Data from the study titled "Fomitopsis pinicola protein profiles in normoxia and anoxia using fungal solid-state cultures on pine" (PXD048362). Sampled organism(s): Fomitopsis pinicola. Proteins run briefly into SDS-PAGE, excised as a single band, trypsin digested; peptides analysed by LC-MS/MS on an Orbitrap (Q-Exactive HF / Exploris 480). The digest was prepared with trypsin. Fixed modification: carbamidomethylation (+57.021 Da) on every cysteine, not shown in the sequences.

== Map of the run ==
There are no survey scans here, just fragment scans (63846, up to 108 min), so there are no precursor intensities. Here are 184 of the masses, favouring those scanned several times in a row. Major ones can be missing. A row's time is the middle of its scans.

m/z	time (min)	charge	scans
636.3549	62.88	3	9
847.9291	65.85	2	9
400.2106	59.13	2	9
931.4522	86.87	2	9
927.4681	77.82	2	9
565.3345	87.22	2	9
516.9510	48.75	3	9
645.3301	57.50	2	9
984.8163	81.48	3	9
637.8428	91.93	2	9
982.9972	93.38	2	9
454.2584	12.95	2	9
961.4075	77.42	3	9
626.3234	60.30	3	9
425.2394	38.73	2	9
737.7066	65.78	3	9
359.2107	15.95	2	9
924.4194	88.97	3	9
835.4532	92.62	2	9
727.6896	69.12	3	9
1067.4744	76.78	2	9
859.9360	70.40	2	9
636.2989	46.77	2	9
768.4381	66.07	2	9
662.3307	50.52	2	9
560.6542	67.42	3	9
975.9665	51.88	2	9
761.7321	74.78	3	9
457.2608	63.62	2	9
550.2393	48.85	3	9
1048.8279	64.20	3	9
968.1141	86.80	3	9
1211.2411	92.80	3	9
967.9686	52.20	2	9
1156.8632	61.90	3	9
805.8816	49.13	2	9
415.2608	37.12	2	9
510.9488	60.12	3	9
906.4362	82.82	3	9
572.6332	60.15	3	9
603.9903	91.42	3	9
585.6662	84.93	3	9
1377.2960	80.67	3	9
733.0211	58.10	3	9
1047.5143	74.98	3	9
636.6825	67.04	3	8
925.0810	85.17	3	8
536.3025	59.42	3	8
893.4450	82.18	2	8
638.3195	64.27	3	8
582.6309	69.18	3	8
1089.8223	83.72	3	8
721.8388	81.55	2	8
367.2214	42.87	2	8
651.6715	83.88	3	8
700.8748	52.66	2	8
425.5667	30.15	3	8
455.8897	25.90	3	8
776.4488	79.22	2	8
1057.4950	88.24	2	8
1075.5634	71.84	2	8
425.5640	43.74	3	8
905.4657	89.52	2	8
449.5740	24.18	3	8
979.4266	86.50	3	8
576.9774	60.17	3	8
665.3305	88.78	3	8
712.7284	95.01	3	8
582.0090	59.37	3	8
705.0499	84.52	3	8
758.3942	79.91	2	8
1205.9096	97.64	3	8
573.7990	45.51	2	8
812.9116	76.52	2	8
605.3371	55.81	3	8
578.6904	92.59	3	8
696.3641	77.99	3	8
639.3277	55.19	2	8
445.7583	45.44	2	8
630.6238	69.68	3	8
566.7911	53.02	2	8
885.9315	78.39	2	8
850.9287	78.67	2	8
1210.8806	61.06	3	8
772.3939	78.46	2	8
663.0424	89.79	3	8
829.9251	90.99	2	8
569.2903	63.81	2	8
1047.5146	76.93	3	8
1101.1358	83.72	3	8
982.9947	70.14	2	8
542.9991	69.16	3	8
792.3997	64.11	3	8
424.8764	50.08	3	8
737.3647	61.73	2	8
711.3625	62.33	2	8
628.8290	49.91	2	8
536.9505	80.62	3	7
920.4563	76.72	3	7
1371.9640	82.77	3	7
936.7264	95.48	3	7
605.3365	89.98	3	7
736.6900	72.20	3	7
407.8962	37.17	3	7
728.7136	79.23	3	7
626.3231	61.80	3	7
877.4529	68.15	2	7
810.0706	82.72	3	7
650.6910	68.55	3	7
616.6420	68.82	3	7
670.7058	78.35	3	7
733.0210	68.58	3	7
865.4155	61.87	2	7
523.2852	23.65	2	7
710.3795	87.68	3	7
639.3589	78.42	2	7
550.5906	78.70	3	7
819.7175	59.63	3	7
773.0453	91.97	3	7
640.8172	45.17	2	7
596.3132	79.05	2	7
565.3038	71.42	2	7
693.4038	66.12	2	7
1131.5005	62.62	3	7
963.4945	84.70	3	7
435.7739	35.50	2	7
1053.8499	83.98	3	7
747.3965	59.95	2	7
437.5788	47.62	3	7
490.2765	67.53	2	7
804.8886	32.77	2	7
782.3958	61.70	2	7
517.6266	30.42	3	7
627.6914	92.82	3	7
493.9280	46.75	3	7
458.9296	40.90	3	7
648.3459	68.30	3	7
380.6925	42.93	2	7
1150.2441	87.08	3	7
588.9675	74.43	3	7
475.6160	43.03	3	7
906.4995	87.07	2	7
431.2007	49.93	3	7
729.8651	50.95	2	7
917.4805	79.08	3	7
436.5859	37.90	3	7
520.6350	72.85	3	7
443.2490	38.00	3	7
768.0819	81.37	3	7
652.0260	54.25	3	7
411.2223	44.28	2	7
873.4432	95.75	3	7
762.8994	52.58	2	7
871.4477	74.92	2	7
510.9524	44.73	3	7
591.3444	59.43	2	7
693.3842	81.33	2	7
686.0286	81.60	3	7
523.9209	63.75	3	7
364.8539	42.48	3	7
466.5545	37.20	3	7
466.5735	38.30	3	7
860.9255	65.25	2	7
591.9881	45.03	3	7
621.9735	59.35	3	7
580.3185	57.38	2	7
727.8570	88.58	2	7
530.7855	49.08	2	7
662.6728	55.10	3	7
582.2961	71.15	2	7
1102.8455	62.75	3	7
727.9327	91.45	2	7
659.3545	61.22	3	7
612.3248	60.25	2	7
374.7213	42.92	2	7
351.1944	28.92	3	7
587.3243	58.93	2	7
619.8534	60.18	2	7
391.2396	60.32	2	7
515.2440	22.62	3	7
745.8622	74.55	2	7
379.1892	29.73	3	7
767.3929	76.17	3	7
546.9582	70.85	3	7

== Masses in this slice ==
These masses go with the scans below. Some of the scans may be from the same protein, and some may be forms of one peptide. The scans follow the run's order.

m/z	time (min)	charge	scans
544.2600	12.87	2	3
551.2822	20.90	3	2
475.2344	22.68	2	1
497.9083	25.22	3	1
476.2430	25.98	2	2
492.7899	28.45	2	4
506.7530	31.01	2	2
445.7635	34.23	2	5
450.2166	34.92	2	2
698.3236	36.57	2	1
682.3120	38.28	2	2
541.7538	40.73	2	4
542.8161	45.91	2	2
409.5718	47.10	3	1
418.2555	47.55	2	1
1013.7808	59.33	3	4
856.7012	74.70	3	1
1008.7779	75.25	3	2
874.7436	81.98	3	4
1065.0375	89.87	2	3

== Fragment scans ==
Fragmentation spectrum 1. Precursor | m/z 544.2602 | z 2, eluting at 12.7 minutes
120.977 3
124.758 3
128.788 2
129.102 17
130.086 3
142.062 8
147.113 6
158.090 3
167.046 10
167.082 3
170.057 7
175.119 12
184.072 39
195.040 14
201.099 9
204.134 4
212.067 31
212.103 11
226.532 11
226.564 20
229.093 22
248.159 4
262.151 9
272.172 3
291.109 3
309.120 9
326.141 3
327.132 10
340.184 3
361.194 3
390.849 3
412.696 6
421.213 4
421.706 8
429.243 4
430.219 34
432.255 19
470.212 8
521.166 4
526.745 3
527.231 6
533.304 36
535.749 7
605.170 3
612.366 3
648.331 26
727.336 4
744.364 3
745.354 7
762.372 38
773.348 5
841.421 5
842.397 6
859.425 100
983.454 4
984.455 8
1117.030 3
Shortlist:
#1 NNPNDTGLSR	high
From: NADP-dependent oxidoreductase domain-containing protein (FOMPIDRAFT_1021762, S8G2E3, Fomitopsis schrenkii)
Matched peaks:
120.977 3 ?
124.758 3 ?
128.788 2 ?
129.102 17 ?
130.086 3 ?
142.062 8 ?
147.113 6 ?
158.090 3 y1-NH3+
167.046 10 ?
167.082 3 ?
170.057 7 ?
175.119 12 y1+
184.072 39 ?
195.040 14 ?
201.099 9 a2+
204.134 4 ?
212.067 31 b2-NH3+
212.103 11 NP internal
226.532 11 ?
226.564 20 ?
229.093 22 b2+
248.159 4 ?
262.151 9 y2+
272.172 3 ?
291.109 3 ?
309.120 9 b3-NH3+
326.141 3 b3+
327.132 10 PND internal
340.184 3 ?
361.194 3 ?
390.849 3 ?
412.696 6 ?
421.213 4 y8-H2O++
421.706 8 y8-NH3++
429.243 4 ?
430.219 34 y8++
432.255 19 y4+
470.212 8 ?
521.166 4 ?
526.745 3 ?
527.231 6 ?
533.304 36 y5+
535.749 7 precursor-NH3++
605.170 3 ?
612.366 3 ?
648.331 26 y6+
727.336 4 ?
744.364 3 y7-H2O+
745.354 7 y7-NH3+
762.372 38 y7+
773.348 5 ?
841.421 5 y8-H2O+
842.397 6 y8-NH3+
859.425 100 y8+
983.454 4 ?
984.455 8 ?
1117.030 3 ?

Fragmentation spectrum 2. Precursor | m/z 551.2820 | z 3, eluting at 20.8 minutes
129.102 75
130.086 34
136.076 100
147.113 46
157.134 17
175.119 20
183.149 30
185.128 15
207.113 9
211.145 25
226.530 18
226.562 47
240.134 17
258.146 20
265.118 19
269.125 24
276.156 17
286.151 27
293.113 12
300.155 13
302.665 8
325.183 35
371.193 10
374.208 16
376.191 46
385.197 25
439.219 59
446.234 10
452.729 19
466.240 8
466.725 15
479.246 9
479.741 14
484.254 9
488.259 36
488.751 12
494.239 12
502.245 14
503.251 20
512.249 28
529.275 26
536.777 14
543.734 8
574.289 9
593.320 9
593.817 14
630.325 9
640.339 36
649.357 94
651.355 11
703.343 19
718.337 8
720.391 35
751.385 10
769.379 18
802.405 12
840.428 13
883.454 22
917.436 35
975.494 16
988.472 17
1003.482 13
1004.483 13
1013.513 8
Shortlist:
#1 ERPEKEYAPIYEK	high
From: NADP-dependent oxidoreductase domain-containing protein (FOMPIDRAFT_1021762, S8G2E3, Fomitopsis schrenkii)
Matched peaks:
129.102 75 y1-H2O+
130.086 34 y1-NH3+
136.076 100 imm Y
147.113 46 y1+
157.134 17 ?
175.119 20 ?
183.149 30 PI-CO internal
185.128 15 ?
207.113 9 ?
211.145 25 PI internal
226.530 18 ?
226.562 47 ?
240.134 17 ?
258.146 20 y2-H2O+
265.118 19 EY-CO internal
269.125 24 b2-NH3+
276.156 17 y2+
286.151 27 b2+
293.113 12 EY internal
300.155 13 ?
302.665 8 ?
325.183 35 y5++
371.193 10 ?
374.208 16 PIY internal
376.191 46 b6-H2O++
385.197 25 b6++
439.219 59 y3+
446.234 10 ?
452.729 19 ?
466.240 8 ?
466.725 15 b7++
479.246 9 ?
479.741 14 ?
484.254 9 a4+
488.259 36 ?
488.751 12 ?
494.239 12 b4-H2O+
502.245 14 b8++
503.251 20 PIYE internal
512.249 28 b4+
529.275 26 ?
536.777 14 ?
543.734 8 ?
574.289 9 ?
593.320 9 ?
593.817 14 ?
630.325 9 ?
640.339 36 b5+
649.357 94 y5+
651.355 11 ?
703.343 19 ?
718.337 8 PEKEYA internal
720.391 35 y6+
751.385 10 ?
769.379 18 b6+
802.405 12 ?
840.428 13 ?
883.454 22 y7+
917.436 35 ?
975.494 16 a8+
988.472 17 ?
1003.482 13 b8+
1004.483 13 b8+ M+1
1013.513 8 ?

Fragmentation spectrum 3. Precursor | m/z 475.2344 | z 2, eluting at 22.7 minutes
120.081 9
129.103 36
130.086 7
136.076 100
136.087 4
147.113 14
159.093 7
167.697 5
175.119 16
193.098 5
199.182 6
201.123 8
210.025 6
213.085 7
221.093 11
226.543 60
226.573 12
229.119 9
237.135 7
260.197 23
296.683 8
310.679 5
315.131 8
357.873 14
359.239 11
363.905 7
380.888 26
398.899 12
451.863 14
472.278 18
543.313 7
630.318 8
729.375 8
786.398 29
Shortlist:
#1 YGGEAPDLK	high
From: Phosphatidylinositol transfer protein SFH5 (FOMPIDRAFT_1023350, S8E8B7, Fomitopsis schrenkii)
Matched peaks:
120.081 9 ?
129.103 36 y1-H2O+
130.086 7 y1-NH3+
136.076 100 imm Y
136.087 4 ?
147.113 14 y1+
159.093 7 ?
167.697 5 ?
175.119 16 ?
193.098 5 a2+
199.182 6 ?
201.123 8 DL-CO internal
210.025 6 ?
213.085 7 ?
221.093 11 b2+
226.543 60 ?
226.573 12 ?
229.119 9 DL internal
237.135 7 ?
260.197 23 y2+
296.683 8 ?
310.679 5 ?
315.131 8 GGEA internal
357.873 14 ?
359.239 11 ?
363.905 7 ?
380.888 26 ?
398.899 12 ?
451.863 14 ?
472.278 18 y4+
543.313 7 y5+
630.318 8 ?
729.375 8 y7+
786.398 29 y8+

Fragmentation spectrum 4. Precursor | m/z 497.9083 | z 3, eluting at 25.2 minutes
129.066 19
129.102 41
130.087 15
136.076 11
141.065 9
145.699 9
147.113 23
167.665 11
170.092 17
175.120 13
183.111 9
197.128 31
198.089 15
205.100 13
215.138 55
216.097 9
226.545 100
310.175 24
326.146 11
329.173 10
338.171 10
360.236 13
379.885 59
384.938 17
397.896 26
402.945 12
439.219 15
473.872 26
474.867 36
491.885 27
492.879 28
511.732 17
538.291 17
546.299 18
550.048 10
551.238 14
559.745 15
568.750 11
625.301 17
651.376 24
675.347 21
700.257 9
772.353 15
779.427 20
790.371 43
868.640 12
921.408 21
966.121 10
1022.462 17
Shortlist:
#1 EILNTMDEGEGRK	high
From: NADP-dependent oxidoreductase domain-containing protein (FOMPIDRAFT_1021762, S8G2E3, Fomitopsis schrenkii)
Matched peaks:
129.066 19 ?
129.102 41 y1-H2O+
130.087 15 y1-NH3+
136.076 11 ?
141.065 9 ?
145.699 9 ?
147.113 23 y1+
167.665 11 ?
170.092 17 ?
175.120 13 ?
183.111 9 ?
197.128 31 ?
198.089 15 ?
205.100 13 ?
215.138 55 a2+
216.097 9 ?
226.545 100 ?
310.175 24 ?
326.146 11 ?
329.173 10 y6-H2O++
338.171 10 y6++
360.236 13 y3+
379.885 59 ?
384.938 17 ?
397.896 26 ?
402.945 12 ?
439.219 15 ?
473.872 26 ?
474.867 36 ?
491.885 27 ?
492.879 28 ?
511.732 17 y9++
538.291 17 ?
546.299 18 y5+
550.048 10 ?
551.238 14 ?
559.745 15 y10-H2O++
568.750 11 y10++
625.301 17 y11++
651.376 24 ?
675.347 21 y6+
700.257 9 ?
772.353 15 y7-H2O+
779.427 20 ?
790.371 43 y7+
868.640 12 ?
921.408 21 y8+
966.121 10 ?
1022.462 17 y9+
Likely interfering peptide: GGTGAIVEYK/2 at m/z 497.76, with b3+ 216.097, y2+ 310.175, y3+ 439.219, y4+ 538.291, y7+ 779.427

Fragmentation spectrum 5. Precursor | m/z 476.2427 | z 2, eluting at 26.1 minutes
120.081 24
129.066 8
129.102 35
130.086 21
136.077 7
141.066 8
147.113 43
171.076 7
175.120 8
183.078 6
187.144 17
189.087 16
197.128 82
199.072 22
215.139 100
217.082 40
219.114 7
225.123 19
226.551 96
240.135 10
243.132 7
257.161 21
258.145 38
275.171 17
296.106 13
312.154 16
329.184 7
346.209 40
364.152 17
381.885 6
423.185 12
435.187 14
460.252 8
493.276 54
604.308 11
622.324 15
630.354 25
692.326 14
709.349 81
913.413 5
Shortlist:
#1 ELSEFAQK	high
From: NADP-dependent oxidoreductase domain-containing protein (FOMPIDRAFT_1021762, S8G2E3, Fomitopsis schrenkii)
Matched peaks:
120.081 24 imm F
129.066 8 ?
129.102 35 y1-H2O+
130.086 21 y1-NH3+
136.077 7 ?
141.066 8 ?
147.113 43 y1+
171.076 7 ?
175.120 8 ?
183.078 6 ?
187.144 17 ?
189.087 16 SE-CO internal
197.128 82 ?
199.072 22 SE-H2O internal
215.139 100 a2+
217.082 40 SE internal
219.114 7 FA internal
225.123 19 b2-H2O+
226.551 96 ?
240.135 10 ?
243.132 7 b2+
257.161 21 y2-H2O+
258.145 38 y2-NH3+
275.171 17 y2+
296.106 13 ?
312.154 16 b3-H2O+
329.184 7 y3-NH3+
346.209 40 y3+
364.152 17 SEF internal
381.885 6 ?
423.185 12 ?
435.187 14 SEFA internal
460.252 8 ?
493.276 54 y4+
604.308 11 y5-H2O+
622.324 15 y5+
630.354 25 ?
692.326 14 y6-NH3+
709.349 81 y6+
913.413 5 ?

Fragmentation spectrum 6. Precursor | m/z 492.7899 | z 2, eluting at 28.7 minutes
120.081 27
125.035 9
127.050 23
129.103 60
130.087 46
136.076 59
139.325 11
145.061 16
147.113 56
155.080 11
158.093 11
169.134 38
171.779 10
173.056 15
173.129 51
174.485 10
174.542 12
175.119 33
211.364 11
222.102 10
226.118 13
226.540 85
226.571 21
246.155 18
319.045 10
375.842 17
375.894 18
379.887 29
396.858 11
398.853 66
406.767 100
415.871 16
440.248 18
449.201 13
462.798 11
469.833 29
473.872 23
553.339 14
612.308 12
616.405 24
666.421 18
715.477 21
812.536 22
Shortlist:
#1 GDPVKDIIK	high
From: NADP-dependent oxidoreductase domain-containing protein (FOMPIDRAFT_1021762, S8G2E3, Fomitopsis schrenkii)
Matched peaks:
120.081 27 ?
125.035 9 ?
127.050 23 ?
129.103 60 y1-H2O+
130.087 46 y1-NH3+
136.076 59 ?
139.325 11 ?
145.061 16 a2+
147.113 56 y1+
155.080 11 ?
158.093 11 ?
169.134 38 ?
171.779 10 ?
173.056 15 b2+
173.129 51 ?
174.485 10 ?
174.542 12 ?
175.119 33 ?
211.364 11 ?
222.102 10 ?
226.118 13 ?
226.540 85 ?
226.571 21 ?
246.155 18 ?
319.045 10 ?
375.842 17 ?
375.894 18 ?
379.887 29 ?
396.858 11 ?
398.853 66 ?
406.767 100 y7++
415.871 16 ?
440.248 18 ?
449.201 13 ?
462.798 11 ?
469.833 29 ?
473.872 23 ?
553.339 14 PVKDI internal
612.308 12 b6+
616.405 24 y5+
666.421 18 PVKDII internal
715.477 21 y6+
812.536 22 y7+

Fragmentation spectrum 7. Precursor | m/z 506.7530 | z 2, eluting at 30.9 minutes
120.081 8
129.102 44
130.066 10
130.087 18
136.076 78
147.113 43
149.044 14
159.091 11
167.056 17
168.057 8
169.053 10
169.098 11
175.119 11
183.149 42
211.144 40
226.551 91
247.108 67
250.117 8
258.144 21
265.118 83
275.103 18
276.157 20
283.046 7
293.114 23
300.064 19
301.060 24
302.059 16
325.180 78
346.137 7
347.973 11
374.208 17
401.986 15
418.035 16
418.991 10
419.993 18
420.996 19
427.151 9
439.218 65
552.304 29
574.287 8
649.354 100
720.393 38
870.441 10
Relative to scan 2, this peptide measures about 639.33 Da lighter. Shared peaks include that scan's y1+, y2+, y3+, y5+, y5++ and y6+.
Shortlist:
#1 EYAPIYEK	high
From: NADP-dependent oxidoreductase domain-containing protein (FOMPIDRAFT_1021762, S8G2E3, Fomitopsis schrenkii)
Matched peaks:
120.081 8 ?
129.102 44 y1-H2O+
130.066 10 ?
130.087 18 y1-NH3+
136.076 78 imm Y
147.113 43 y1+
149.044 14 ?
159.091 11 ?
167.056 17 ?
168.057 8 ?
169.053 10 ?
169.098 11 AP internal
175.119 11 ?
183.149 42 PI-CO internal
211.144 40 PI internal
226.551 91 ?
247.108 67 ?
250.117 8 ?
258.144 21 y2-H2O+
265.118 83 a2+
275.103 18 b2-H2O+
276.157 20 y2+
283.046 7 ?
293.114 23 b2+
300.064 19 ?
301.060 24 ?
302.059 16 ?
325.180 78 y5++
346.137 7 b3-H2O+
347.973 11 ?
374.208 17 PIY internal
401.986 15 ?
418.035 16 ?
418.991 10 ?
419.993 18 ?
420.996 19 ?
427.151 9 ?
439.218 65 y3+
552.304 29 y4+
574.287 8 b5+
649.354 100 y5+
720.393 38 y6+
870.441 10 ?

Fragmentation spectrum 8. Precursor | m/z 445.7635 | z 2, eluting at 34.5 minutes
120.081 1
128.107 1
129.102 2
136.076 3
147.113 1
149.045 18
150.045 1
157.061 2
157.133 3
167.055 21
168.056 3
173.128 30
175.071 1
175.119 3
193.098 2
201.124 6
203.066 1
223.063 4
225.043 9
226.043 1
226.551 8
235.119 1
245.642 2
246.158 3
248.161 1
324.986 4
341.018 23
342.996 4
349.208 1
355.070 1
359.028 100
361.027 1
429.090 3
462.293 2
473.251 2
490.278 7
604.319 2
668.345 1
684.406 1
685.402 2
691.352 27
Shortlist:
#1 SDLIITTK	medium
#2 TDLVITTK	very low
More than one peptide fits the precursor and some of the fragments.
From: NADP-dependent oxidoreductase domain-containing protein (FOMPIDRAFT_1021762, S8G2E3, Fomitopsis schrenkii), if the peptide is right
Matched peaks for the first candidate:
120.081 1 ?
128.107 1 ?
129.102 2 y1-H2O+
136.076 3 ?
147.113 1 y1+
149.045 18 ?
150.045 1 ?
157.061 2 ?
157.133 3 ?
167.055 21 ?
168.056 3 ?
173.128 30 ?
175.071 1 a2+
175.119 3 ?
193.098 2 ?
201.124 6 ?
203.066 1 b2+
223.063 4 ?
225.043 9 ?
226.043 1 ?
226.551 8 ?
235.119 1 ?
245.642 2 ?
246.158 3 ?
248.161 1 y2+
324.986 4 ?
341.018 23 ?
342.996 4 ?
349.208 1 y3+
355.070 1 ?
359.028 100 ?
361.027 1 ?
429.090 3 ?
462.293 2 y4+
473.251 2 ?
490.278 7 ?
604.319 2 ?
668.345 1 ?
684.406 1 ?
685.402 2 ?
691.352 27 ?

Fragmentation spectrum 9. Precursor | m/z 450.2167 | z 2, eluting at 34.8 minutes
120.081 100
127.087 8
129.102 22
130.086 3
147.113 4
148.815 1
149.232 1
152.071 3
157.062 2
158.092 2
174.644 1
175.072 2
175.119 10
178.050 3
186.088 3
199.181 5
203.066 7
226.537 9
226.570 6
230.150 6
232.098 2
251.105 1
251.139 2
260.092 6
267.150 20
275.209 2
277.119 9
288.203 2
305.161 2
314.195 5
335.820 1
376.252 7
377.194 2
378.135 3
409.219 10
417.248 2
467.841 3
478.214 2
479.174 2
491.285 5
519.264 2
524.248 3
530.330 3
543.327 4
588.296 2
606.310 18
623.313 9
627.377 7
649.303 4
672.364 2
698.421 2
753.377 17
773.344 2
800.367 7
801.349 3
Shortlist:
#1 EFVDFSR	fairly high
From: Terpenoid synthase (DAEQUDRAFT_754624, A0A165TGD3, Daedalea quercina)
Matched peaks:
120.081 100 imm F
127.087 8 ?
129.102 22 ?
130.086 3 ?
147.113 4 ?
148.815 1 ?
149.232 1 ?
152.071 3 ?
157.062 2 ?
158.092 2 y1-NH3+
174.644 1 ?
175.072 2 ?
175.119 10 y1+
178.050 3 ?
186.088 3 ?
199.181 5 ?
203.066 7 ?
226.537 9 ?
226.570 6 ?
230.150 6 ?
232.098 2 ?
251.105 1 ?
251.139 2 ?
260.092 6 ?
267.150 20 ?
275.209 2 ?
277.119 9 b2+
288.203 2 ?
305.161 2 ?
314.195 5 ?
335.820 1 ?
376.252 7 ?
377.194 2 ?
378.135 3 ?
409.219 10 y3+
417.248 2 ?
467.841 3 ?
478.214 2 ?
479.174 2 ?
491.285 5 ?
519.264 2 ?
524.248 3 y4+
530.330 3 ?
543.327 4 ?
588.296 2 ?
606.310 18 ?
623.313 9 y5+
627.377 7 ?
649.303 4 ?
672.364 2 ?
698.421 2 ?
753.377 17 ?
773.344 2 ?
800.367 7 ?
801.349 3 ?

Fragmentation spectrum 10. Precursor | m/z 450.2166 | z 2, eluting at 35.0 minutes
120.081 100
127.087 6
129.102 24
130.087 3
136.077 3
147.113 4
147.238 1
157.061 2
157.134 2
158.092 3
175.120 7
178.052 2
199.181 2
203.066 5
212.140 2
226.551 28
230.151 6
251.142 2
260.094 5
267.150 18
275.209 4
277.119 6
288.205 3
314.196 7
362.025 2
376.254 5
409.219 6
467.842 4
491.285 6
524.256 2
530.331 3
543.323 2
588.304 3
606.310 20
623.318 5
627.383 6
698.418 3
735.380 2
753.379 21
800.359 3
Same precursor as scan 9 and at about the same time. Shared peaks include that scan's b2+, y1+, y3+, y4+ and y5+.
Shortlist:
#1 EFVDFSR	fairly high
From: Terpenoid synthase (DAEQUDRAFT_754624, A0A165TGD3, Daedalea quercina)
Matched peaks:
120.081 100 imm F
127.087 6 ?
129.102 24 ?
130.087 3 ?
136.077 3 ?
147.113 4 ?
147.238 1 ?
157.061 2 ?
157.134 2 ?
158.092 3 y1-NH3+
175.120 7 y1+
178.052 2 ?
199.181 2 ?
203.066 5 ?
212.140 2 ?
226.551 28 ?
230.151 6 ?
251.142 2 ?
260.094 5 ?
267.150 18 ?
275.209 4 ?
277.119 6 b2+
288.205 3 ?
314.196 7 ?
362.025 2 ?
376.254 5 ?
409.219 6 y3+
467.842 4 ?
491.285 6 ?
524.256 2 y4+
530.331 3 ?
543.323 2 ?
588.304 3 ?
606.310 20 ?
623.318 5 y5+
627.383 6 ?
698.418 3 ?
735.380 2 ?
753.379 21 ?
800.359 3 ?

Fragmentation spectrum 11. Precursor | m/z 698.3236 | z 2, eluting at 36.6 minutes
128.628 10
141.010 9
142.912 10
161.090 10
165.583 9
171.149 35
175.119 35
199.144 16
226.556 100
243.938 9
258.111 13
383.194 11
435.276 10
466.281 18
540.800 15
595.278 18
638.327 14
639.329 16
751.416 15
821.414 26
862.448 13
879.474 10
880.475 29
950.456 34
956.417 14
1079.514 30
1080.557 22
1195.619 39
Shortlist:
#1 STQEEQEEFLR	high
From: Uncharacterized protein (FOMPIDRAFT_79941, S8DYG7, Fomitopsis schrenkii)
Matched peaks:
128.628 10 ?
141.010 9 ?
142.912 10 ?
161.090 10 a2+
165.583 9 ?
171.149 35 ?
175.119 35 y1+
199.144 16 ?
226.556 100 ?
243.938 9 ?
258.111 13 ?
383.194 11 ?
435.276 10 y3+
466.281 18 ?
540.800 15 ?
595.278 18 y9-H2O++
638.327 14 ?
639.329 16 ?
751.416 15 ?
821.414 26 y6+
862.448 13 ?
879.474 10 ?
880.475 29 ?
950.456 34 y7+
956.417 14 ?
1079.514 30 y8+
1080.557 22 ?
1195.619 39 ?

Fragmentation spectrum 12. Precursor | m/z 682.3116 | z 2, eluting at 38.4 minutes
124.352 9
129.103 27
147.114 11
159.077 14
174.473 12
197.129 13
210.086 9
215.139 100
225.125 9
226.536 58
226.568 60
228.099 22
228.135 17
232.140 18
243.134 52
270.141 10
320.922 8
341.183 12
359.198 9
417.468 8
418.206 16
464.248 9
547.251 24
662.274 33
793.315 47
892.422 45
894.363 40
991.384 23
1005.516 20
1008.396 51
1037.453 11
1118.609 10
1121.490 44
Against scan 4, the neutral mass is about 128.09 Da lighter. Shifted by that mass: that scan's y3+ to 232.140 (y2+ here), y5+ to 418.206 (y4+ here), y6+ to 547.251 (y5+ here), y7+ to 662.274 (y6+ here), y8+ to 793.315 (y7+ here).
Shortlist:
#1 EILNTMDEGEGR	high
From: NADP-dependent oxidoreductase domain-containing protein (FOMPIDRAFT_1021762, S8G2E3, Fomitopsis schrenkii)
Matched peaks:
124.352 9 ?
129.103 27 ?
147.114 11 ?
159.077 14 ?
174.473 12 ?
197.129 13 ?
210.086 9 ?
215.139 100 a2+
225.125 9 b2-H2O+
226.536 58 ?
226.568 60 ?
228.099 22 ?
228.135 17 LN internal
232.140 18 y2+
243.134 52 b2+
270.141 10 ?
320.922 8 ?
341.183 12 ?
359.198 9 ?
417.468 8 ?
418.206 16 y4+
464.248 9 ?
547.251 24 y5+
662.274 33 y6+
793.315 47 y7+
892.422 45 ?
894.363 40 y8+
991.384 23 y9-NH3+
1005.516 20 ?
1008.396 51 y9+
1037.453 11 ?
1118.609 10 ?
1121.490 44 y10+

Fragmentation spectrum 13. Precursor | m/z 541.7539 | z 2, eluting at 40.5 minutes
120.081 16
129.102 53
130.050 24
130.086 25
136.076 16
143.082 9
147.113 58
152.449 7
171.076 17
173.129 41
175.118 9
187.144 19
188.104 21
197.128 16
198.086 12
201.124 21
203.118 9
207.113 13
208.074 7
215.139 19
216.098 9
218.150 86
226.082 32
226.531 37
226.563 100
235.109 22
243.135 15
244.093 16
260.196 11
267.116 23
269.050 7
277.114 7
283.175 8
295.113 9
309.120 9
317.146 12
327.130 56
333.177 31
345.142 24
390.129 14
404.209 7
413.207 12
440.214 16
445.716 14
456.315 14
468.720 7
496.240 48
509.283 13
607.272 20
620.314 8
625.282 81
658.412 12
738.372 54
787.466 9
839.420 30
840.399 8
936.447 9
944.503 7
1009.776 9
Shortlist:
#1 (ac)-SNTLEYDAK	high
From: NADP-dependent oxidoreductase domain-containing protein (FOMPIDRAFT_1021762, S8G2E3, Fomitopsis schrenkii)
Matched peaks:
120.081 16 ?
129.102 53 y1-H2O+
130.050 24 b1+
130.086 25 y1-NH3+
136.076 16 imm Y
143.082 9 ?
147.113 58 y1+
152.449 7 ?
171.076 17 ?
173.129 41 ?
175.118 9 ?
187.144 19 TL-CO internal
188.104 21 ?
197.128 16 TL-H2O internal
198.086 12 ?
201.124 21 y2-NH3+
203.118 9 ?
207.113 13 ?
208.074 7 ?
215.139 19 TL internal
216.098 9 a2+
218.150 86 y2+
226.082 32 b2-H2O+
226.531 37 ?
226.563 100 ?
235.109 22 ?
243.135 15 LE internal
244.093 16 b2+
260.196 11 ?
267.116 23 ?
269.050 7 ?
277.114 7 ?
283.175 8 ?
295.113 9 ?
309.120 9 ?
317.146 12 a3+
327.130 56 b3-H2O+
333.177 31 y3+
345.142 24 b3+
390.129 14 ?
404.209 7 ?
413.207 12 ?
440.214 16 b4-H2O+
445.716 14 ?
456.315 14 ?
468.720 7 y8-NH3++
496.240 48 y4+
509.283 13 ?
607.272 20 y5-H2O+
620.314 8 ?
625.282 81 y5+
658.412 12 ?
738.372 54 y6+
787.466 9 ?
839.420 30 y7+
840.399 8 ?
936.447 9 ?
944.503 7 ?
1009.776 9 ?

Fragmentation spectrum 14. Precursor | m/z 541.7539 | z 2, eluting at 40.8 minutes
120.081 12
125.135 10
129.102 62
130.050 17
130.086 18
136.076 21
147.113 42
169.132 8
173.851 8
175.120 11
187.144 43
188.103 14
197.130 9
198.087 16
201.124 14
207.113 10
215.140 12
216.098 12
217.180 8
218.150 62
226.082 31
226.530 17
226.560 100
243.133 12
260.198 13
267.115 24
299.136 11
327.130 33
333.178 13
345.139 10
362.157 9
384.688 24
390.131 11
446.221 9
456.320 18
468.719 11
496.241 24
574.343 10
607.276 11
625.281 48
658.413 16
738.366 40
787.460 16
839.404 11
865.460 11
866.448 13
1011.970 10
Same precursor as scan 13 and at about the same time. The peaks in common include that scan's b3+, y1+, y2+, y3+, y4+, y5+, y6+ and y7+.
Shortlist:
#1 (ac)-SNTLEYDAK	high
From: NADP-dependent oxidoreductase domain-containing protein (FOMPIDRAFT_1021762, S8G2E3, Fomitopsis schrenkii)
Matched peaks:
120.081 12 ?
125.135 10 ?
129.102 62 y1-H2O+
130.050 17 b1+
130.086 18 y1-NH3+
136.076 21 imm Y
147.113 42 y1+
169.132 8 ?
173.851 8 ?
175.120 11 ?
187.144 43 TL-CO internal
188.103 14 ?
197.130 9 TL-H2O internal
198.087 16 ?
201.124 14 y2-NH3+
207.113 10 ?
215.140 12 TL internal
216.098 12 a2+
217.180 8 ?
218.150 62 y2+
226.082 31 b2-H2O+
226.530 17 ?
226.560 100 ?
243.133 12 LE internal
260.198 13 ?
267.115 24 ?
299.136 11 ?
327.130 33 b3-H2O+
333.178 13 y3+
345.139 10 b3+
362.157 9 ?
384.688 24 ?
390.131 11 ?
446.221 9 ?
456.320 18 ?
468.719 11 y8-NH3++
496.241 24 y4+
574.343 10 ?
607.276 11 y5-H2O+
625.281 48 y5+
658.413 16 ?
738.366 40 y6+
787.460 16 ?
839.404 11 y7+
865.460 11 ?
866.448 13 ?
1011.970 10 ?

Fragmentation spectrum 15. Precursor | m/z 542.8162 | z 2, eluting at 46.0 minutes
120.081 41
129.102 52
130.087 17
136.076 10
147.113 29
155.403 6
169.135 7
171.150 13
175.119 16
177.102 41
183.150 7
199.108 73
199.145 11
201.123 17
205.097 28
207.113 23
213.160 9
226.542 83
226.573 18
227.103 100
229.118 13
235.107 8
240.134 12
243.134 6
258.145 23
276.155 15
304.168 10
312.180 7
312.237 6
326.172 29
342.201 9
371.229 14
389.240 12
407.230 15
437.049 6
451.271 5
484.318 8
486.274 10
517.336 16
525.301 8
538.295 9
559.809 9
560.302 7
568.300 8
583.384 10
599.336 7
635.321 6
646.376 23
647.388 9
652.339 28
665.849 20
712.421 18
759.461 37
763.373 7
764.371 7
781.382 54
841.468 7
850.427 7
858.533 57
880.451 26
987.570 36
Shortlist:
#1 PEVLEKIEK	high
From: NADP-dependent oxidoreductase domain-containing protein (FOMPIDRAFT_1021762, S8G2E3, Fomitopsis schrenkii)
Matched peaks:
120.081 41 ?
129.102 52 y1-H2O+
130.087 17 y1-NH3+
136.076 10 ?
147.113 29 y1+
155.403 6 ?
169.135 7 ?
171.150 13 ?
175.119 16 ?
177.102 41 ?
183.150 7 ?
199.108 73 a2+
199.145 11 ?
201.123 17 ?
205.097 28 ?
207.113 23 ?
213.160 9 ?
226.542 83 ?
226.573 18 ?
227.103 100 b2+
229.118 13 ?
235.107 8 ?
240.134 12 ?
243.134 6 ?
258.145 23 y2-H2O+
276.155 15 y2+
304.168 10 ?
312.180 7 ?
312.237 6 ?
326.172 29 b3+
342.201 9 EVL internal
371.229 14 y3-H2O+
389.240 12 y3+
407.230 15 ?
437.049 6 ?
451.271 5 ?
484.318 8 ?
486.274 10 ?
517.336 16 y4+
525.301 8 ?
538.295 9 ?
559.809 9 ?
560.302 7 ?
568.300 8 b5+
583.384 10 ?
599.336 7 ?
635.321 6 ?
646.376 23 y5+
647.388 9 ?
652.339 28 ?
665.849 20 ?
712.421 18 ?
759.461 37 y6+
763.373 7 ?
764.371 7 ?
781.382 54 ?
841.468 7 ?
850.427 7 ?
858.533 57 y7+
880.451 26 ?
987.570 36 y8+

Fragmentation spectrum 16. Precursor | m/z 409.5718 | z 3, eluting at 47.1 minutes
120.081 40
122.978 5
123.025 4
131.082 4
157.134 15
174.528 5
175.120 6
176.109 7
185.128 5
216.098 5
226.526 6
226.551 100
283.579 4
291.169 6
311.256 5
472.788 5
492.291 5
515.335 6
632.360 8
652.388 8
Shortlist:
#1 FTNLVHNIIR	fairly high
From: Endoribonuclease YSH1 (DAEQUDRAFT_723368, A0A165SLP7, Daedalea quercina)
Matched peaks:
120.081 40 imm F
122.978 5 ?
123.025 4 ?
131.082 4 ?
157.134 15 ?
174.528 5 ?
175.120 6 y1+
176.109 7 ?
185.128 5 ?
216.098 5 ?
226.526 6 ?
226.551 100 ?
283.579 4 ?
291.169 6 ?
311.256 5 ?
472.788 5 ?
492.291 5 ?
515.335 6 y4+
632.360 8 ?
652.388 8 y5+

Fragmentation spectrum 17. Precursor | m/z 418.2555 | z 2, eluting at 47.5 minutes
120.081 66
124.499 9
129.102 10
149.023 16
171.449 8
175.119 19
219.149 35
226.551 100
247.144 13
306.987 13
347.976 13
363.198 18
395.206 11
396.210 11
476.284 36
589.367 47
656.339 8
Shortlist:
#1 VFILSTR	medium
#2 VFLLSTR	very low
The I/L forms fit the peaks equally well.
From: Uncharacterized protein (FOMPIDRAFT_79941, S8DYG7, Fomitopsis schrenkii), if the peptide is right
Matched peaks for the first candidate:
120.081 66 imm F
124.499 9 ?
129.102 10 ?
149.023 16 ?
171.449 8 ?
175.119 19 y1+
219.149 35 a2+
226.551 100 ?
247.144 13 b2+
306.987 13 ?
347.976 13 ?
363.198 18 y3+
395.206 11 ?
396.210 11 ?
476.284 36 y4+
589.367 47 y5+
656.339 8 ?

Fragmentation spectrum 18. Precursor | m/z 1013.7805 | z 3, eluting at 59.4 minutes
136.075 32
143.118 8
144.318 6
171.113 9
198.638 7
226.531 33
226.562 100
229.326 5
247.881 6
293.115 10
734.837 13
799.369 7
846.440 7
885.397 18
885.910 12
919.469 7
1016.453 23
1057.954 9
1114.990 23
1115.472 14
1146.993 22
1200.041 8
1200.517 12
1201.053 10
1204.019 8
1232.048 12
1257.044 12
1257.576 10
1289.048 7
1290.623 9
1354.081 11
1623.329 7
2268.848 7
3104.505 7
Shortlist:
#1 VAYENGINM(ox)FDTAEGYSEGESEREIGR	fairly high
From: NADP-dependent oxidoreductase domain-containing protein (FOMPIDRAFT_1021762, S8G2E3, Fomitopsis schrenkii)
Matched peaks:
136.075 32 imm Y
143.118 8 a2+
144.318 6 ?
171.113 9 b2+
198.638 7 ?
226.531 33 ?
226.562 100 ?
229.326 5 ?
247.881 6 ?
293.115 10 ?
734.837 13 y13++
799.369 7 y14++
846.440 7 y7+
885.397 18 y16++
885.910 12 ?
919.469 7 ?
1016.453 23 y18++
1057.954 9 ?
1114.990 23 y20-CH4SO++
1115.472 14 ?
1146.993 22 y20++
1200.041 8 y22-CH4SO++
1200.517 12 ?
1201.053 10 ?
1204.019 8 ?
1232.048 12 y22++
1257.044 12 ?
1257.576 10 ?
1289.048 7 y23++
1290.623 9 ?
1354.081 11 ?
1623.329 7 ?
2268.848 7 ?
3104.505 7 ?

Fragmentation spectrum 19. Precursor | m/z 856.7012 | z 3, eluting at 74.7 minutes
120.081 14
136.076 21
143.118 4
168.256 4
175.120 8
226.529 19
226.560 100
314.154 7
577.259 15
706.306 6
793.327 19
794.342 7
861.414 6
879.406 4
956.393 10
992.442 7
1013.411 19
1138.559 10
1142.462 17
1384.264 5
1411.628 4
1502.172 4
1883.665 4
Shortlist:
#1 VAYENGINMFDTAEGYSEGESER	fairly high
From: NADP-dependent oxidoreductase domain-containing protein (FOMPIDRAFT_1021762, S8G2E3, Fomitopsis schrenkii)
Matched peaks:
120.081 14 imm F
136.076 21 imm Y
143.118 4 a2+
168.256 4 ?
175.120 8 y1+
226.529 19 ?
226.560 100 ?
314.154 7 ?
577.259 15 b5+
706.306 6 y6+
793.327 19 y7+
794.342 7 ?
861.414 6 b8+
879.406 4 ?
956.393 10 y8+
992.442 7 b9+
1013.411 19 y9+
1138.559 10 ?
1142.462 17 y10+
1384.264 5 ?
1411.628 4 ?
1502.172 4 ?
1883.665 4 ?

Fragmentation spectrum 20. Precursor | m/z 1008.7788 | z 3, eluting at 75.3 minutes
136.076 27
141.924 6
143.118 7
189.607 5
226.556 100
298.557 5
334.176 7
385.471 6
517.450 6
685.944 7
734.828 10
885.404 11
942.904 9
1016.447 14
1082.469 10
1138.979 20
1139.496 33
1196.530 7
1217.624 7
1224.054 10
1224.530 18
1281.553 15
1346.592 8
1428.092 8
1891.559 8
Against scan 18, this peptide measures about 15.01 Da lighter. The peaks in common include scan 18's y13++, y16++ and y18++. Moved by the same mass, divided by the ion's charge: that scan's y23++ to 1281.553.
Shortlist:
#1 VAYEN(deam)GINMFDTAEGYSEGESEREIGR	low
#2 VAYENGIN(deam)MFDTAEGYSEGESEREIGR	very low
The site of the modification is ambiguous.
From: NADP-dependent oxidoreductase domain-containing protein (FOMPIDRAFT_1021762, S8G2E3, Fomitopsis schrenkii)
Matched peaks for the first candidate:
136.076 27 imm Y
141.924 6 ?
143.118 7 a2+
189.607 5 ?
226.556 100 ?
298.557 5 ?
334.176 7 b3+
385.471 6 ?
517.450 6 ?
685.944 7 ?
734.828 10 y13++
885.404 11 y16++
942.904 9 y17++
1016.447 14 y18++
1082.469 10 ?
1138.979 20 y20++
1139.496 33 ?
1196.530 7 ?
1217.624 7 ?
1224.054 10 y22++
1224.530 18 ?
1281.553 15 y23++
1346.592 8 ?
1428.092 8 ?
1891.559 8 ?

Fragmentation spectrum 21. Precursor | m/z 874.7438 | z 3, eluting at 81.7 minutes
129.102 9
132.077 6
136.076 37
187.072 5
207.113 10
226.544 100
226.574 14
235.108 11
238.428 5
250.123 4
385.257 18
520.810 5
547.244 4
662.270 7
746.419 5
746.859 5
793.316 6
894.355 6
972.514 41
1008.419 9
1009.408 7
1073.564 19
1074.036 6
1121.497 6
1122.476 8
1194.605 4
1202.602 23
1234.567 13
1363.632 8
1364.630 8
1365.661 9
Compared with scan 12, this peptide measures about 1258.60 Da heavier. Recurring here: scan 12's y5+, y6+, y7+, y8+, y9+ and y10+.
Shortlist:
#1 YANQSSAVFYKEILNTMDEGEGR	fairly high
From: NADP-dependent oxidoreductase domain-containing protein (FOMPIDRAFT_1021762, S8G2E3, Fomitopsis schrenkii)
Matched peaks:
129.102 9 ?
132.077 6 ?
136.076 37 imm Y
187.072 5 ?
207.113 10 a2+
226.544 100 ?
226.574 14 ?
235.108 11 b2+
238.428 5 ?
250.123 4 ?
385.257 18 ?
520.810 5 ?
547.244 4 y5+
662.270 7 y6+
746.419 5 ?
746.859 5 ?
793.316 6 y7+
894.355 6 y8+
972.514 41 ?
1008.419 9 y9+
1009.408 7 ?
1073.564 19 ?
1074.036 6 ?
1121.497 6 y10+
1122.476 8 ?
1194.605 4 ?
1202.602 23 ?
1234.567 13 y11+
1363.632 8 y12+
1364.630 8 y12+ M+1
1365.661 9 ?

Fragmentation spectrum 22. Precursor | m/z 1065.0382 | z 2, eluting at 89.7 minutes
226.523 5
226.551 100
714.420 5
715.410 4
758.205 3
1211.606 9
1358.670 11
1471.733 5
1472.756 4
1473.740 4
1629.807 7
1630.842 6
Shortlist:
#1 AAASQASALFGNYYPELLSR	fairly high
From: Phosphatidylinositol transfer protein SFH5 (FOMPIDRAFT_1023350, S8E8B7, Fomitopsis schrenkii)
Matched peaks:
226.523 5 ?
226.551 100 ?
714.420 5 y6+
715.410 4 ?
758.205 3 ?
1211.606 9 y10+
1358.670 11 y11+
1471.733 5 y12+
1472.756 4 ?
1473.740 4 ?
1629.807 7 y14+
1630.842 6 ?

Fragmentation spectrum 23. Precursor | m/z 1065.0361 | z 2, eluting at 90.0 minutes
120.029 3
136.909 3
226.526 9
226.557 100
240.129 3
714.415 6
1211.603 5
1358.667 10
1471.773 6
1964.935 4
Same precursor as scan 22 and at about the same time. The peaks in common include that scan's y6+, y10+ and y11+.
Shortlist:
#1 AAASQASALFGNYYPELLSR	low
From: Phosphatidylinositol transfer protein SFH5 (FOMPIDRAFT_1023350, S8E8B7, Fomitopsis schrenkii), if the peptide is right
Matched peaks:
120.029 3 ?
136.909 3 ?
226.526 9 ?
226.557 100 ?
240.129 3 ?
714.415 6 y6+
1211.603 5 y10+
1358.667 10 y11+
1471.773 6 y12+
1964.935 4 ?

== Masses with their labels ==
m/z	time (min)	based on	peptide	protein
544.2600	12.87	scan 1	NNPNDTGLSR	NADP-dependent oxidoreductase domain-containing protein (S8G2E3)
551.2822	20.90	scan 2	ERPEKEYAPIYEK	NADP-dependent oxidoreductase domain-containing protein (S8G2E3)
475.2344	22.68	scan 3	YGGEAPDLK	Phosphatidylinositol transfer protein SFH5 (S8E8B7)
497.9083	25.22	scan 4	EILNTMDEGEGRK	NADP-dependent oxidoreductase domain-containing protein (S8G2E3)
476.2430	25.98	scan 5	ELSEFAQK	NADP-dependent oxidoreductase domain-containing protein (S8G2E3)
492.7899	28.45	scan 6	GDPVKDIIK	NADP-dependent oxidoreductase domain-containing protein (S8G2E3)
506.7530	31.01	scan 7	EYAPIYEK	NADP-dependent oxidoreductase domain-containing protein (S8G2E3)
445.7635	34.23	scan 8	SDLIITTK (uncertain)	NADP-dependent oxidoreductase domain-containing protein (S8G2E3), if the peptide is right
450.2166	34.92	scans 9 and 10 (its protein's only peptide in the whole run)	EFVDFSR	Terpenoid synthase (A0A165TGD3) (rests on one peptide)
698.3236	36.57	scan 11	STQEEQEEFLR	Uncharacterized protein (S8DYG7)
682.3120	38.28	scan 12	EILNTMDEGEGR	NADP-dependent oxidoreductase domain-containing protein (S8G2E3)
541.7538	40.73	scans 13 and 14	(ac)-SNTLEYDAK	NADP-dependent oxidoreductase domain-containing protein (S8G2E3)
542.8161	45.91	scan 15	PEVLEKIEK	NADP-dependent oxidoreductase domain-containing protein (S8G2E3)
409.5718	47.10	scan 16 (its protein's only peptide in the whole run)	FTNLVHNIIR	Endoribonuclease YSH1 (A0A165SLP7) (rests on one peptide)
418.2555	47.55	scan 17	VFILSTR (uncertain)	Uncharacterized protein (S8DYG7), if the peptide is right
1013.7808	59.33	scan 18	VAYENGINM(ox)FDTAEGYSEGESEREIGR	NADP-dependent oxidoreductase domain-containing protein (S8G2E3)
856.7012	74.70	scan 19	VAYENGINMFDTAEGYSEGESER	NADP-dependent oxidoreductase domain-containing protein (S8G2E3)
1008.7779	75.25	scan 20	VAYEN(deam)GINMFDTAEGYSEGESEREIGR (site uncertain)	NADP-dependent oxidoreductase domain-containing protein (S8G2E3)
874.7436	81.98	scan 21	YANQSSAVFYKEILNTMDEGEGR	NADP-dependent oxidoreductase domain-containing protein (S8G2E3)
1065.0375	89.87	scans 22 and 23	AAASQASALFGNYYPELLSR	Phosphatidylinositol transfer protein SFH5 (S8E8B7)

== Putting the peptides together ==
- Scans 1, 2, 4, 5, 6, 7, 12, 13, 14, 15, 18, 19, 20 and 21: 12 peptides of NADP-dependent oxidoreductase domain-containing protein (FOMPIDRAFT_1021762, S8G2E3, Fomitopsis schrenkii). These scans cover residues 2-10, 41-76, 101-110, 200-212, 242-265, 272-279 and 327-335 of its 363 residues. Scan 8 may belong here too.
- Scans 3 and 22: 2 peptides of Phosphatidylinositol transfer protein SFH5 (FOMPIDRAFT_1023350, S8E8B7, Fomitopsis schrenkii). These scans cover residues 236-255 and 311-319 of its 319 residues. Scan 23 may belong here too.